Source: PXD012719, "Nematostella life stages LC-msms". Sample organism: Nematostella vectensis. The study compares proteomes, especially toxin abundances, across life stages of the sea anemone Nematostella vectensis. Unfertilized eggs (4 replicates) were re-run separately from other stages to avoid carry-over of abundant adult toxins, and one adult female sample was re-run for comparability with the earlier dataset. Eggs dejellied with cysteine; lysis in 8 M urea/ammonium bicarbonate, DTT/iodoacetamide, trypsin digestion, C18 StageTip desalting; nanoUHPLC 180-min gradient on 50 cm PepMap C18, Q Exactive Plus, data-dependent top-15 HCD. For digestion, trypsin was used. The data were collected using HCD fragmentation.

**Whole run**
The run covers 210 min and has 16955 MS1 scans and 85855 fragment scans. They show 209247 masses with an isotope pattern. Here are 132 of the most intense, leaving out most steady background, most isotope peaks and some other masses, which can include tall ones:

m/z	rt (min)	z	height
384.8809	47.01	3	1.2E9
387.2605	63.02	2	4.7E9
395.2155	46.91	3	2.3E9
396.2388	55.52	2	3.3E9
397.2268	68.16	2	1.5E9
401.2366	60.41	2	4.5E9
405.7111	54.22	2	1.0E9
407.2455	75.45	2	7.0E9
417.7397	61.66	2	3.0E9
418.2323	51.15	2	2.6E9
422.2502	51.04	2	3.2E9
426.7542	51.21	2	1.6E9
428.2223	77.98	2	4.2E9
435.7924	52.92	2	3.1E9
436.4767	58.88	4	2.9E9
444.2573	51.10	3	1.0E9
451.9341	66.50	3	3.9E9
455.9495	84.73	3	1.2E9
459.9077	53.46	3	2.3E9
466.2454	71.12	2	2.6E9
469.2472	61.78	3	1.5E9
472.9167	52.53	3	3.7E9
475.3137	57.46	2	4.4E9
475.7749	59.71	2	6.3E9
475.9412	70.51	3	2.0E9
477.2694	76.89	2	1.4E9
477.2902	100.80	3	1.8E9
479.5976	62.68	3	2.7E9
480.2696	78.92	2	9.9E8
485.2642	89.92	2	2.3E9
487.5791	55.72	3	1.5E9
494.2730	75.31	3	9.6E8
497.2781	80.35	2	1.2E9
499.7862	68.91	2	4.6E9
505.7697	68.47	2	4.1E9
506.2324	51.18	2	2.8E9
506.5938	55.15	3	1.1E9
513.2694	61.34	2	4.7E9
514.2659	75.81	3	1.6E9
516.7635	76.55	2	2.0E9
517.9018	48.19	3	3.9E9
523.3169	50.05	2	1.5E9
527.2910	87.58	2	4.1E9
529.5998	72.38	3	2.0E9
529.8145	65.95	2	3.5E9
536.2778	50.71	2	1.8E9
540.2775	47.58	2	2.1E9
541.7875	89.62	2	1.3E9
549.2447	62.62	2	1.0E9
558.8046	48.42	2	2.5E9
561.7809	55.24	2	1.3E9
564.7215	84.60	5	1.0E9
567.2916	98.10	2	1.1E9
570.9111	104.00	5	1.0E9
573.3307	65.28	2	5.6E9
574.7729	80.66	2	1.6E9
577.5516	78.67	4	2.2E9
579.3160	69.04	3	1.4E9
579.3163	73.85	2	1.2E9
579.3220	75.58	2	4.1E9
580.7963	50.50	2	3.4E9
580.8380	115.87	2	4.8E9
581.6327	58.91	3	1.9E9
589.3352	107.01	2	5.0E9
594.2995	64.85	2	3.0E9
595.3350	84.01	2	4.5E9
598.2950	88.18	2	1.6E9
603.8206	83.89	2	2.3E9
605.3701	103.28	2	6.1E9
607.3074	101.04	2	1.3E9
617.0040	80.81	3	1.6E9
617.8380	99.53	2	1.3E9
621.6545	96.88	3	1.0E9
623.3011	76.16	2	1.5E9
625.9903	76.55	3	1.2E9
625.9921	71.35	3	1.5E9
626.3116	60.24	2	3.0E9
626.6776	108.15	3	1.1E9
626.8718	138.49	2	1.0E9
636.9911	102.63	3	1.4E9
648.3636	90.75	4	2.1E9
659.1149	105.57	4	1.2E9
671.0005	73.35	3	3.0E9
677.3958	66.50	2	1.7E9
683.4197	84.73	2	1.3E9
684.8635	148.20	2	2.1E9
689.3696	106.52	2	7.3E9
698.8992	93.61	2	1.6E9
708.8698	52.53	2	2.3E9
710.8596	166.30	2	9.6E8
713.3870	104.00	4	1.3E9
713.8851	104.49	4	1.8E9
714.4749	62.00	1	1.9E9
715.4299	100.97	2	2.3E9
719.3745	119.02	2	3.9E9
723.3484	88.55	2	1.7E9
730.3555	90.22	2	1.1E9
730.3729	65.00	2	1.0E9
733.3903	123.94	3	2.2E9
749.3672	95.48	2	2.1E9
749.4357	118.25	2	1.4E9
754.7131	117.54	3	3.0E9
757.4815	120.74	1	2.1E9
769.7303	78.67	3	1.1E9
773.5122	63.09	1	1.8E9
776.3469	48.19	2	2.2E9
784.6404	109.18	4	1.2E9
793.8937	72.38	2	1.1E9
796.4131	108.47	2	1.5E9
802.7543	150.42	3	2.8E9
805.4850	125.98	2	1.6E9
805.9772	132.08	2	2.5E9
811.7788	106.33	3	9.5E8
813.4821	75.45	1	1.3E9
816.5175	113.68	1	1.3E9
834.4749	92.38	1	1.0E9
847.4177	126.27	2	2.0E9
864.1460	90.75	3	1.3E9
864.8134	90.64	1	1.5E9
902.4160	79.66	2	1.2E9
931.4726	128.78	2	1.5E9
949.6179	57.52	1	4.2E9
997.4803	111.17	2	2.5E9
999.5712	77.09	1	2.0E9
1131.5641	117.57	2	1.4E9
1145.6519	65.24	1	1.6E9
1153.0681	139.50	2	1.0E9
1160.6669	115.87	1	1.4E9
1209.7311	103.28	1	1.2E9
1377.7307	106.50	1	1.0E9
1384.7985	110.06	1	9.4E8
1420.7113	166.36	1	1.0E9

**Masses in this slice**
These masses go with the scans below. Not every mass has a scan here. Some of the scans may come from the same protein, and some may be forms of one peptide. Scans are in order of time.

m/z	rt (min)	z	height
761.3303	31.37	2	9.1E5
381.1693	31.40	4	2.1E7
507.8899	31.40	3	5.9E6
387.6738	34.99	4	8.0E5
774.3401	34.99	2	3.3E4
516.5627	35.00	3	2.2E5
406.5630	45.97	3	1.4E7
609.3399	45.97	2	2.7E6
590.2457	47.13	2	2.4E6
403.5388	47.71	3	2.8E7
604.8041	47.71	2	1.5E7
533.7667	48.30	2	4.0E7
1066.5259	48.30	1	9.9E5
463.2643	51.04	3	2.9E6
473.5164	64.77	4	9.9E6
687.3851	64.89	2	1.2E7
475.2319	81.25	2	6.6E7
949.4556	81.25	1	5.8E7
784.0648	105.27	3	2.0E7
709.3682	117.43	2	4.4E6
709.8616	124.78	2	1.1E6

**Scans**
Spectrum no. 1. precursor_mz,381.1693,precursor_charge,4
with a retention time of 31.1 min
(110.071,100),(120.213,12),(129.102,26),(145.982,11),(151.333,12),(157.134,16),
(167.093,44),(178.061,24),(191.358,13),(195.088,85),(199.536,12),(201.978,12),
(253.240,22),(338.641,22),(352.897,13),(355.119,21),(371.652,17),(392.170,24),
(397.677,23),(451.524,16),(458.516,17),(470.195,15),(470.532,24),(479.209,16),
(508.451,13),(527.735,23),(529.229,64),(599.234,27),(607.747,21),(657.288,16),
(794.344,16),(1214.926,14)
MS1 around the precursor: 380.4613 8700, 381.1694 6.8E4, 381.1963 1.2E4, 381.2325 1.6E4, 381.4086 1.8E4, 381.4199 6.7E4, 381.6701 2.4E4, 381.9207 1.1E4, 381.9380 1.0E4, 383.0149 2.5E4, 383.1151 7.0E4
Candidates:
- LGHC[Carbamidomethyl]PYHQHGC[Carbamidomethyl]R (very high, 99%)
From: Uncharacterized protein (NEMVEDRAFT_v1g248489, A7T1D0)
Marked peaks: 110.071 [immonium H] | 195.088 [int(GH)] | 529.229 [y4] | 167.093 [int(GH-CO)] | 599.234 [y9-NH3++] | 470.532 [y11+++ 13C] | 392.170 [y3] | 527.735 [y8++] | 397.677 [y6++] | 338.641 [y10++++] | 607.747 [y9++] | 355.119 [int(GHC[Carbamidomethyl])] | 794.344 [y6] | 657.288 [y5] | 479.209 [y7++] | 470.195 [y11+++] | 352.897 [y11++++]

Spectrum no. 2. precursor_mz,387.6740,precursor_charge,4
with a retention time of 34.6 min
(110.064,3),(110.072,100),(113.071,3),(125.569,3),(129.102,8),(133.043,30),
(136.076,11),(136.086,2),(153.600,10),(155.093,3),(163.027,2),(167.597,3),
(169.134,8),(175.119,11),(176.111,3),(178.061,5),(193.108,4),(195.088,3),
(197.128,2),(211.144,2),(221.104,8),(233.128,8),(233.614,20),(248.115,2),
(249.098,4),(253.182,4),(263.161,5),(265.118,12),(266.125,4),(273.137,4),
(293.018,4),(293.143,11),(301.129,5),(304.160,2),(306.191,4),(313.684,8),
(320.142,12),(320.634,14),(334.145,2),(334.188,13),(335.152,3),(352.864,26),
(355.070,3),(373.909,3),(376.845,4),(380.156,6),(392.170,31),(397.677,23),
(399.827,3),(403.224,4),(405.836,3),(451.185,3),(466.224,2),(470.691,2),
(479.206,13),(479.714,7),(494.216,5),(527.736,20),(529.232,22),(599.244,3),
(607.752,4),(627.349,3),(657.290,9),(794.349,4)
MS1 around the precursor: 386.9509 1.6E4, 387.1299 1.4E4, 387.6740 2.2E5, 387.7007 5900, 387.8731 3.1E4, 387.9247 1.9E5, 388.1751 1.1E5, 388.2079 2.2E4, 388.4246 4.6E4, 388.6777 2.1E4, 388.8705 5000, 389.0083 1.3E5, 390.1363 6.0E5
Relative to scan 1, the neutral mass is about 26.02 Da heavier. Recurring here: that scan's y3, y4, y5, y6, y6++, y7++, y8++ and y9++.
Candidates:
- [Delta:H(2)C(2)]-LGHC[Carbamidomethyl]PYHQHGC[Carbamidomethyl]R (high, 85%)
From: Uncharacterized protein (NEMVEDRAFT_v1g248489, A7T1D0)
Marked peaks: 110.072 [immonium H] | 392.170 [y3] | 133.043 [immonium C(cam)] | 397.677 [y6++] | 529.232 [y4] | 527.736 [y8++] | 320.634 [y5-NH3++] | 479.206 [y7++] | 334.188 [b3] | 265.118 [y4++] | 136.076 [immonium Y] | 175.119 [y1] | 657.290 [y5] | 169.134 [a2] | 301.129 [int(YH)] | 494.216 [b4] | 794.349 [y6] | 273.137 [int(YH-CO)] | 607.752 [y9++] | 306.191 [a3] | 266.125 [int(HQ)] | 599.244 [y9-NH3++] | 167.597 [b3++] | 335.152 [y2] | 195.088 [int(GH)] | 451.185 [y10+++] | 470.691 [y7-NH3++] | 466.224 [a4] | 197.128 [b2]

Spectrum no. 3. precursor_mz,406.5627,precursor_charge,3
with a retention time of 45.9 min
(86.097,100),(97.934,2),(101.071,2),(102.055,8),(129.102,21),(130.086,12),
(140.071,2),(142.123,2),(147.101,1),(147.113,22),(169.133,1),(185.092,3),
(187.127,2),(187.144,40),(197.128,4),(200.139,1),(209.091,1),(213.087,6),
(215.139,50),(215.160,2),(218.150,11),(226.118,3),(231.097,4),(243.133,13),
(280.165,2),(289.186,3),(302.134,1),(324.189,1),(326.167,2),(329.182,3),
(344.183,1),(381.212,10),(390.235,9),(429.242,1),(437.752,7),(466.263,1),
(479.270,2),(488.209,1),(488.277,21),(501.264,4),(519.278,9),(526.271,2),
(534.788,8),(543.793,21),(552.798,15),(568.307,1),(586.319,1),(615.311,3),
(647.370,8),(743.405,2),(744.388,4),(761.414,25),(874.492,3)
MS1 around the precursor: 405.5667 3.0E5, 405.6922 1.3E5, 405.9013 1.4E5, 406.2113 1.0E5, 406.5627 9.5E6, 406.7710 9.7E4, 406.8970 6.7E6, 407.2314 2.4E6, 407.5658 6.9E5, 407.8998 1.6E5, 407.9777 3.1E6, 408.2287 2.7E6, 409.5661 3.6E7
Candidates:
- LETINKETAAK (very high, 99%)
From: Uncharacterized protein (NEMVEDRAFT_v1g248489, A7T1D0)
Marked peaks: 86.097 [immonium L/I] | 215.139 [a2] | 761.414 [y7] | 147.113 [y1] | 543.793 [y10-H2O++] | 129.102 [y1-H2O] | 488.277 [y9++] | 552.798 [y10++] | 243.133 [b2] | 130.086 [y1-NH3] | 218.150 [y2] | 381.212 [y7++] | 519.278 [y5] | 390.235 [y4] | 102.055 [immonium E] | 647.370 [y6] | 437.752 [y8++] | 213.087 [int(ET-H2O)] | 501.264 [y5-H2O] | 744.388 [y7-NH3] | 231.097 [int(ET)] | 874.492 [y8] | 289.186 [y3] | 329.182 [int(TIN)] | 743.405 [y7-H2O] | 326.167 [b3-H2O] | 479.270 [y9-H2O++] | 302.134 [int(ETA)] | 200.139 [y2-H2O] | 344.183 [b3] | 324.189 [y6++] | 429.242 [y8-NH3++]

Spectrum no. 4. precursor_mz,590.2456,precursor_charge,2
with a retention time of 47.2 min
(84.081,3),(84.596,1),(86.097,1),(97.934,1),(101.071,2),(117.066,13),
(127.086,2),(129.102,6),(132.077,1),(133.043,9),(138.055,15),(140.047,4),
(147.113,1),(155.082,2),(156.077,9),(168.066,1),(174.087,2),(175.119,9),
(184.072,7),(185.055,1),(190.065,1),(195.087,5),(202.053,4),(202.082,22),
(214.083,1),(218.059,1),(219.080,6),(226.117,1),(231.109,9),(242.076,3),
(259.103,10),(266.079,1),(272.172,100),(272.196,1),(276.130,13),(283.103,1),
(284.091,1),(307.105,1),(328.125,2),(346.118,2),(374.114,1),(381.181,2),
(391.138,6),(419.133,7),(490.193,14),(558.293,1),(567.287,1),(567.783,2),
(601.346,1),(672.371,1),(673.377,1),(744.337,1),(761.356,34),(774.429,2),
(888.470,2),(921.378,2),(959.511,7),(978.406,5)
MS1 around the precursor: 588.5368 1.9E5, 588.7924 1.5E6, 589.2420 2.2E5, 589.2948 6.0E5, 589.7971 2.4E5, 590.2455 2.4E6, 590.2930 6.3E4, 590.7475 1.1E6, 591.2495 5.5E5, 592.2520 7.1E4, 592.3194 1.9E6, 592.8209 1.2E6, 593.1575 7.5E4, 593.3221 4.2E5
Candidates:
- [Carbamidomethyl]-SGGC[Carbamidomethyl]PYNDPR (moderate, 65%)
From: Uncharacterized protein (NEMVEDRAFT_v1g248489, A7T1D0), if the peptide is right
Marked peaks: 272.172 [y2] | 761.356 [y6] | 202.082 [b2] | 490.193 [int(PYND)] | 117.066 [a1] | 259.103 [b3] | 231.109 [a3] | 133.043 [immonium C(cam)] | 175.119 [y1] | 419.133 [b4] | 184.072 [b2-H2O] | 391.138 [a4] | 978.406 [y8] | 174.087 [a2] | 381.181 [y6++] | 921.378 [y7] | 744.337 [y6-NH3] | 218.059 [int(GC[Carbamidomethyl])] | 190.065 [int(GC[Carbamidomethyl]-CO)]

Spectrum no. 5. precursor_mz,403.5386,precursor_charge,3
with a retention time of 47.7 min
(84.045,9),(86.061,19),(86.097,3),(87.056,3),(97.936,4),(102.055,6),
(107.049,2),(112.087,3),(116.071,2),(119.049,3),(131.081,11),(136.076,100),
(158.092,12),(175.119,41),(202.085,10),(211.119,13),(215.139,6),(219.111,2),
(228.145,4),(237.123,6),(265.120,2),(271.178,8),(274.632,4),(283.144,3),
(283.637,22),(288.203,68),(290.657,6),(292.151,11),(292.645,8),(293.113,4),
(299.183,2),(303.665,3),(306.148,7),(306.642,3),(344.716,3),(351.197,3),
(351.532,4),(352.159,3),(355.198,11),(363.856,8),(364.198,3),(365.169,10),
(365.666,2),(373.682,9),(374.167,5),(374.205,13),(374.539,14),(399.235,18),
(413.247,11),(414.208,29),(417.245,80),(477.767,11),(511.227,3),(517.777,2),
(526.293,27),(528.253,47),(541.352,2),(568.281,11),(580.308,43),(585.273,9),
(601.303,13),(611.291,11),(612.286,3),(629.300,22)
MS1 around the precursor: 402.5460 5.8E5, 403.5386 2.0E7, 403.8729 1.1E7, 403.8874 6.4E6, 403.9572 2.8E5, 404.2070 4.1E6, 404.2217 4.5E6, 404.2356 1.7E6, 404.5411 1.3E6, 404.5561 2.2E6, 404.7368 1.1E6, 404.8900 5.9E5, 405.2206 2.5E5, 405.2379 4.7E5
Candidates:
- ARADNTYELR (very high, 99%)
From: Uncharacterized protein (NEMVEDRAFT_v1g248489, A7T1D0)
Marked peaks: 136.076 [immonium Y] | 417.245 [y3] | 288.203 [y2] | 528.253 [b5] | 580.308 [y4] | 175.119 [y1] | 414.208 [b4] | 629.300 [b6] | 399.235 [y3-H2O] | 601.303 [a6] | 211.119 [b2-NH3] | 158.092 [y1-NH3] | 611.291 [b6-H2O] | 84.045 [immonium E-H2O] | 271.178 [y2-NH3] | 306.148 [b6-H2O++] | 102.055 [immonium E] | 237.123 [int(TY-CO)] | 290.657 [y4++] | 228.145 [b2] | 293.113 [int(YE)] | 112.087 [immonium R-NH3] | 86.097 [immonium L/I] | 511.227 [b5-NH3] | 306.642 [b6-NH3++] | 87.056 [immonium N] | 299.183 [b3] | 265.120 [int(TY)]

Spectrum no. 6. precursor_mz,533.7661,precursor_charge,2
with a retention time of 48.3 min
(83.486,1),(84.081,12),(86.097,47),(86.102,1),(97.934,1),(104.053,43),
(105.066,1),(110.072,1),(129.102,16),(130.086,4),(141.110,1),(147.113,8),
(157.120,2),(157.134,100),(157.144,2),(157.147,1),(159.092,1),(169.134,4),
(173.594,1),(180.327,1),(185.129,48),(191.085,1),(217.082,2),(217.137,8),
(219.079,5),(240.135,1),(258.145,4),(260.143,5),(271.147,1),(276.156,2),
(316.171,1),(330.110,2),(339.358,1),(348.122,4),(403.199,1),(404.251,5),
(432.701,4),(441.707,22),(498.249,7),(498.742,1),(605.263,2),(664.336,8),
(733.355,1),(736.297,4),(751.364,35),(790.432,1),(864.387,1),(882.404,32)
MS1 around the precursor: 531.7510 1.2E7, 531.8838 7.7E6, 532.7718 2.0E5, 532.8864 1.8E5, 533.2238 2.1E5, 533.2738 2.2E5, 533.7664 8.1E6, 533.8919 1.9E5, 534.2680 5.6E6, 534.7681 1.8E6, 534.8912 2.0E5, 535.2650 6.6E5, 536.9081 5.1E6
Candidates:
- ALMSEMKEK (very high, 99%)
From: Uncharacterized protein (NEMVEDRAFT_v1g248489, A7T1D0)
Marked peaks: 157.134 [a2] | 185.129 [b2] | 86.097 [immonium L/I] | 104.053 [immonium M] | 751.364 [y6] | 882.404 [y7] | 441.707 [y7++] | 129.102 [y1-H2O] | 84.081 [immonium K-NH3] | 147.113 [y1] | 664.336 [y5] | 498.249 [y8++] | 404.251 [y3] | 260.143 [int(MK)] | 219.079 [int(MS)] | 348.122 [int(MSE)] | 130.086 [y1-NH3] | 432.701 [y7-H2O++] | 258.145 [y2-H2O] | 330.110 [int(MSE-H2O)] | 276.156 [y2] | 217.082 [int(SE)] | 733.355 [y6-H2O] | 191.085 [int(MS-CO)] | 316.171 [b3] | 403.199 [b4]

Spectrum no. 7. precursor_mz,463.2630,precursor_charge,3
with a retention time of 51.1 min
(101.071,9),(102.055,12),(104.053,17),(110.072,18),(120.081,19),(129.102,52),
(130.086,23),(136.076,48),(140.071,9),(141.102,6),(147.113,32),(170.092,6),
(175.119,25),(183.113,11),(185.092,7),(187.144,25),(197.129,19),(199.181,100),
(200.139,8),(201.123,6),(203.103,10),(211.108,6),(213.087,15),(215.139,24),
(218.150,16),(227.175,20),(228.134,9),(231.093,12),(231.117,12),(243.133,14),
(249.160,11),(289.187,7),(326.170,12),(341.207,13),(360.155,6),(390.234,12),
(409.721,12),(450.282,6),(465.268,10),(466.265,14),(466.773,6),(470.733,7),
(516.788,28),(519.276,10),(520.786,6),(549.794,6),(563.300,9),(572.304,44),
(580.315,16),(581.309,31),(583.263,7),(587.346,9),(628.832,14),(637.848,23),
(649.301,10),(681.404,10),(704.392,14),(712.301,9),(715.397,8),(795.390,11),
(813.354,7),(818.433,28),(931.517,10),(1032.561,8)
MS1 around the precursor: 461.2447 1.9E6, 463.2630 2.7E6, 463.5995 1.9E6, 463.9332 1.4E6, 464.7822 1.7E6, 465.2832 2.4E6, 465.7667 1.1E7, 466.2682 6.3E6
Against scan 3, the neutral mass is about 170.10 Da heavier. The peaks in common include scan 3's y1, y2, y3, y4 and y5. Moved by the same mass, divided by the ion's charge: that scan's y7 to 931.517 (y8 here), y7++ to 466.265 (y8++ here), y10++ to 637.848 (y11++ here).
Candidates:
- LLETINK[Carbamidomethyl]ETAAK (moderate, 75%)
From: Uncharacterized protein (NEMVEDRAFT_v1g248489, A7T1D0), if the peptide is right
Marked peaks: 199.181 [a2] | 129.102 [y1-H2O] | 572.304 [y10-H2O++] | 147.113 [y1] | 581.309 [y10++] | 516.788 [y9++] | 818.433 [y7] | 187.144 [int(TI-CO)] | 215.139 [int(TI)] | 637.848 [y11++] | 130.086 [y1-NH3] | 227.175 [b2] | 197.129 [int(TI-H2O)] | 218.150 [y2] | 243.133 [int(LE)] | 466.265 [y8++] | 704.392 [y6] | 390.234 [y4] | 102.055 [immonium E] | 409.721 [y7++] | 931.517 [y8] | 519.276 [y5] | 228.134 [int(IN)] | 1032.561 [y9] | 200.139 [y2-H2O] | 289.187 [y3] | 201.123 [y2-NH3]

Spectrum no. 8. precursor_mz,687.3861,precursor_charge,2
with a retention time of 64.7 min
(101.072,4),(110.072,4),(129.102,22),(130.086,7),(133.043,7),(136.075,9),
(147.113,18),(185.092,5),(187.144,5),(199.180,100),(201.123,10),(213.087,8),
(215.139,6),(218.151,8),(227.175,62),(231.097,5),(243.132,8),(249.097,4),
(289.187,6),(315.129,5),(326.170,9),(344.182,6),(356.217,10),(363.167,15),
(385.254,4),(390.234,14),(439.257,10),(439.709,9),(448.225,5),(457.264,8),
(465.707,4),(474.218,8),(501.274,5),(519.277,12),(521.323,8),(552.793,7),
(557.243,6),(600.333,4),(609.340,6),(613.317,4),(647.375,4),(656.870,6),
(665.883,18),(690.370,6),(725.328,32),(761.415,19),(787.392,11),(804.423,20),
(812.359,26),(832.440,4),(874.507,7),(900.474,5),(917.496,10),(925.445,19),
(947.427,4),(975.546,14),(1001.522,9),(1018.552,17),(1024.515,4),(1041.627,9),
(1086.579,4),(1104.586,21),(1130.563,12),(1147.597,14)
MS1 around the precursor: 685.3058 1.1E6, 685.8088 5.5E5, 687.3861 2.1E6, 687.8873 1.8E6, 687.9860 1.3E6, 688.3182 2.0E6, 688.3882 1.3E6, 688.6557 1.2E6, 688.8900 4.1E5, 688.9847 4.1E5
Compared with scan 3, the neutral mass is about 156.09 Da heavier. Recurring here: scan 3's y1, y2, y3, y4 and y5. Shifted by that mass: that scan's y7 to 917.496 (y8 here).
Candidates:
- LLETINK[Carbamyl]ETAAK (high, 90%)
From: Uncharacterized protein (NEMVEDRAFT_v1g248489, A7T1D0)
Marked peaks: 199.180 [a2] | 227.175 [b2] | 129.102 [y1-H2O] | 804.423 [y7] | 147.113 [y1] | 1018.552 [y9] | 1147.597 [y10] | 390.234 [y4] | 519.277 [y5] | 1130.563 [y10-NH3] | 787.392 [y7-NH3] | 917.496 [y8] | 439.257 [b4-H2O] | 201.123 [y2-NH3] | 356.217 [b3] | 1001.522 [y9-NH3] | 326.170 [int(LET-H2O)] | 243.132 [int(LE)] | 213.087 [int(ET-H2O)] | 457.264 [b4] | 218.151 [y2] | 130.086 [y1-NH3] | 215.139 [int(TI)] | 289.187 [y3] | 690.370 [y6] | 344.182 [int(LET)] | 187.144 [int(TI-CO)] | 900.474 [y8-NH3] | 231.097 [int(ET)]

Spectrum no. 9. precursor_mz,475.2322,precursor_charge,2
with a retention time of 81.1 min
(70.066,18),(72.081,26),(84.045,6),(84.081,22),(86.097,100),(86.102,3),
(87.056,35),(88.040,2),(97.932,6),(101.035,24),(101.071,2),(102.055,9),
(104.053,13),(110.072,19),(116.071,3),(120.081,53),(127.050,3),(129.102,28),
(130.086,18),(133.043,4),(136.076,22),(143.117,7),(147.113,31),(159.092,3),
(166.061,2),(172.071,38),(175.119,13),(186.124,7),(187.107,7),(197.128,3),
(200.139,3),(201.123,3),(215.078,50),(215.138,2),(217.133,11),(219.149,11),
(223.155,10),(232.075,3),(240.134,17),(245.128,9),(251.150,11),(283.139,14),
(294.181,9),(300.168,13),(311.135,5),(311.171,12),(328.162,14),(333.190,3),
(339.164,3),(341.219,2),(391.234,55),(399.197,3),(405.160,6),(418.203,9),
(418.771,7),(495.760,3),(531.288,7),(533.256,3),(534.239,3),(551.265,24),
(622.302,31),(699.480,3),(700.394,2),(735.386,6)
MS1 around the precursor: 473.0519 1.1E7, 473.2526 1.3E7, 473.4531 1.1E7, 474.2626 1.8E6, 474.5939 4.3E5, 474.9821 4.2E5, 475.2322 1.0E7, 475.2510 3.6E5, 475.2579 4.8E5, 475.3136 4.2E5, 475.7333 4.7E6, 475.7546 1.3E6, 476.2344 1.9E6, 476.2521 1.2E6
Candidates:
- [Carbamyl]-GNLAC[Carbamidomethyl]PFK (high, 85%)
From: Uncharacterized protein (NEMVEDRAFT_v1g248489, A7T1D0)
Marked peaks: 86.097 [immonium L/I] | 391.234 [y3] | 120.081 [immonium F] | 215.078 [b2] | 87.056 [immonium N] | 147.113 [y1] | 622.302 [y5] | 129.102 [y1-H2O] | 551.265 [y4] | 101.035 [b1] | 84.081 [immonium K-NH3] | 130.086 [y1-NH3] | 70.066 [immonium P] | 328.162 [b3] | 300.168 [a3] | 217.133 [int(PF-CO)] | 245.128 [int(PF)] | 294.181 [y2] | 405.160 [int(C[Carbamidomethyl]PF)] | 735.386 [y6] | 311.135 [b3-NH3] | 133.043 [immonium C(cam)] | 232.075 [int(AC[Carbamidomethyl])] | 399.197 [b4] | 534.239 [y4-NH3] | 533.256 [y4-H2O]

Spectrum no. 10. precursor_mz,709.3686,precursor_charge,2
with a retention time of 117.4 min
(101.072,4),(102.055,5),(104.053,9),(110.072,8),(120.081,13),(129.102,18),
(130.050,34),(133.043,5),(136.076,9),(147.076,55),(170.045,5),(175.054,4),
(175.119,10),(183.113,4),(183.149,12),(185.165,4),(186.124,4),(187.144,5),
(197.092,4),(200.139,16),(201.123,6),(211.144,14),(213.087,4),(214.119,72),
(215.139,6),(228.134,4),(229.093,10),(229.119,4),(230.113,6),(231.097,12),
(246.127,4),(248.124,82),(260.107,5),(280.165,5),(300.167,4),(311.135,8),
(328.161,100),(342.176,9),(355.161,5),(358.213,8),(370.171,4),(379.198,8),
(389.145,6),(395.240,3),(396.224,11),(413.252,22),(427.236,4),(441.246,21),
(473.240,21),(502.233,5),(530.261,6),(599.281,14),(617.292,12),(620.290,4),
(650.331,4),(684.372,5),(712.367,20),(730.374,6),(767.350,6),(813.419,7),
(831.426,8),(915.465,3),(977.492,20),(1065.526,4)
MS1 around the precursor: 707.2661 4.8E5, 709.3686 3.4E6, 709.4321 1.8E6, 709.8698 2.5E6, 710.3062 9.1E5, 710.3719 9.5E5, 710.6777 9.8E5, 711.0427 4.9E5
Candidates:
- VNNIPIFDGSITQ (very high, 99%)
From: a variant or close relative of Uncharacterized protein (NEMVEDRAFT_v1g248489, A7T1D0)
Marked peaks: 328.161 [b3] | 248.124 [y2] | 214.119 [b2] | 147.076 [y1] | 130.050 [y1-NH3] | 413.252 [a4] | 473.240 [int(PIFD)] | 441.246 [b4] | 977.492 [y9] | 200.139 [int(NI-CO)] | 211.144 [int(IP)] | 120.081 [immonium F] | 617.292 [int(PIFDGS)] | 231.097 [y2-NH3] | 183.149 [int(IP-CO)] | 229.093 [int(NN)] | 342.176 [int(NNI)] | 311.135 [b3-NH3] | 358.213 [int(PIF)] | 767.350 [y7] | 230.113 [y2-H2O] | 201.123 [int(SI)] | 530.261 [int(PIFDG)] | 215.139 [int(IT)] | 187.144 [int(IT-CO)] | 183.113 [int(SI-H2O)] | 101.072 [immonium Q] | 186.124 [a2] | 197.092 [b2-NH3] | 300.167 [a3] | 228.134 [int(NI)] | 620.290 [y6]

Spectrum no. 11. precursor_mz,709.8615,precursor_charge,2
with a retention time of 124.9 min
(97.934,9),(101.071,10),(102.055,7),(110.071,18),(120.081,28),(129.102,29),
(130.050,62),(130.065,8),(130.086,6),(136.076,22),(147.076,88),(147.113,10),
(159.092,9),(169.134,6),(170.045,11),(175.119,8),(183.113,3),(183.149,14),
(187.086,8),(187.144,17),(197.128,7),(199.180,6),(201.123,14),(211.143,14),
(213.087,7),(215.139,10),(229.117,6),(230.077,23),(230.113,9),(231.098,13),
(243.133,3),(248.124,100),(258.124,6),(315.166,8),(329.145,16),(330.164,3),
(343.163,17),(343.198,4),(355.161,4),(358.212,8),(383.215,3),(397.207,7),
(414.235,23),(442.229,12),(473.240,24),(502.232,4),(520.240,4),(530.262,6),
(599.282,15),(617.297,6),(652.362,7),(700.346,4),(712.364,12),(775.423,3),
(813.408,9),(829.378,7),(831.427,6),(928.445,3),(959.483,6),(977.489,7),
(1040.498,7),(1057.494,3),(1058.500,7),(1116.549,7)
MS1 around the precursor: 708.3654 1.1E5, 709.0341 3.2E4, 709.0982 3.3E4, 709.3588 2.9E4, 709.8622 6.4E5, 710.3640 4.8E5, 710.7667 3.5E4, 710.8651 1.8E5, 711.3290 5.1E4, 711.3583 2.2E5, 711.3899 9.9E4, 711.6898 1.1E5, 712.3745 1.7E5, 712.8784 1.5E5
Against scan 10, this peptide measures about 0.99 Da heavier. The peaks in common include that scan's y1, y2 and y9. Moved by the same mass: that scan's b3 to 329.145, b4 to 442.229.
Candidates:
- VN[Deamidated]NIPIFDGSITQ (low, 60%)
- VNN[Deamidated]IPIFDGSITQ (low, 40%)
From: a variant or close relative of Uncharacterized protein (NEMVEDRAFT_v1g248489, A7T1D0)
Marked peaks under the best match: 248.124 [y2] | 147.076 [y1] | 130.050 [y1-NH3] | 120.081 [immonium F] | 473.240 [int(PIFD)] | 414.235 [a4] | 230.077 [int(N[Deamidated]N)] | 187.144 [int(IT-CO)] | 343.163 [int(N[Deamidated]NI)] | 329.145 [b3] | 211.143 [int(IP)] | 183.149 [int(IP-CO)] | 201.123 [int(SI)] | 231.098 [y2-NH3] | 442.229 [b4] | 215.139 [int(IT)] | 101.071 [immonium Q] | 230.113 [y2-H2O] | 358.212 [int(PIF)] | 1058.500 [b10] | 977.489 [y9] | 652.362 [b6] | 1040.498 [b10-H2O] | 197.128 [int(IT-H2O)] | 530.262 [int(PIFDG)] | 959.483 [y9-H2O] | 343.198 [y3-H2O] | 183.113 [int(SI-H2O)]

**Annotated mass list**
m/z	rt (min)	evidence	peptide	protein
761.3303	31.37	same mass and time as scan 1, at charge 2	LGHC[Carbamidomethyl]PYHQHGC[Carbamidomethyl]R	Uncharacterized protein (A7T1D0)
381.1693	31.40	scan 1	LGHC[Carbamidomethyl]PYHQHGC[Carbamidomethyl]R	Uncharacterized protein (A7T1D0)
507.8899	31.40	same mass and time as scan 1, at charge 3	LGHC[Carbamidomethyl]PYHQHGC[Carbamidomethyl]R	Uncharacterized protein (A7T1D0)
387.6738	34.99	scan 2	[Delta:H(2)C(2)]-LGHC[Carbamidomethyl]PYHQHGC[Carbamidomethyl]R	Uncharacterized protein (A7T1D0)
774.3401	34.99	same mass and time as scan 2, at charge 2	[Delta:H(2)C(2)]-LGHC[Carbamidomethyl]PYHQHGC[Carbamidomethyl]R	Uncharacterized protein (A7T1D0)
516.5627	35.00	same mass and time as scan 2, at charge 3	[Delta:H(2)C(2)]-LGHC[Carbamidomethyl]PYHQHGC[Carbamidomethyl]R	Uncharacterized protein (A7T1D0)
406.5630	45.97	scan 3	LETINKETAAK	Uncharacterized protein (A7T1D0)
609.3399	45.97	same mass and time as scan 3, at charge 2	LETINKETAAK	Uncharacterized protein (A7T1D0)
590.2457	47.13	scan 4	[Carbamidomethyl]-SGGC[Carbamidomethyl]PYNDPR (uncertain)	Uncharacterized protein (A7T1D0), if the peptide is right
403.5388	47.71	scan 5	ARADNTYELR	Uncharacterized protein (A7T1D0)
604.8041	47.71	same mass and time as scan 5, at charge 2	ARADNTYELR	Uncharacterized protein (A7T1D0)
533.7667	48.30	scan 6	ALMSEMKEK	Uncharacterized protein (A7T1D0)
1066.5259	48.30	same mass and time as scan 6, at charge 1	ALMSEMKEK	Uncharacterized protein (A7T1D0)
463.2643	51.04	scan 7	LLETINK[Carbamidomethyl]ETAAK (uncertain)	Uncharacterized protein (A7T1D0), if the peptide is right
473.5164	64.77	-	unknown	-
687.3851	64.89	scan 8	LLETINK[Carbamyl]ETAAK	Uncharacterized protein (A7T1D0)
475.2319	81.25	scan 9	[Carbamyl]-GNLAC[Carbamidomethyl]PFK	Uncharacterized protein (A7T1D0)
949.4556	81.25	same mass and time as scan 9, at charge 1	[Carbamyl]-GNLAC[Carbamidomethyl]PFK	Uncharacterized protein (A7T1D0)
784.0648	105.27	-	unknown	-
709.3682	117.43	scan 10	VNNIPIFDGSITQ	a variant or close relative of Uncharacterized protein (A7T1D0)
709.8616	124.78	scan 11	VN[Deamidated]NIPIFDGSITQ (site uncertain)	a variant or close relative of Uncharacterized protein (A7T1D0)

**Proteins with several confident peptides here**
- Scans 1, 2, 3, 5, 6, 8, 9, 10 and 11: 7 peptides of Uncharacterized protein (NEMVEDRAFT_v1g248489, A7T1D0) or of its close relatives. Scans 4 and 7 may belong here too.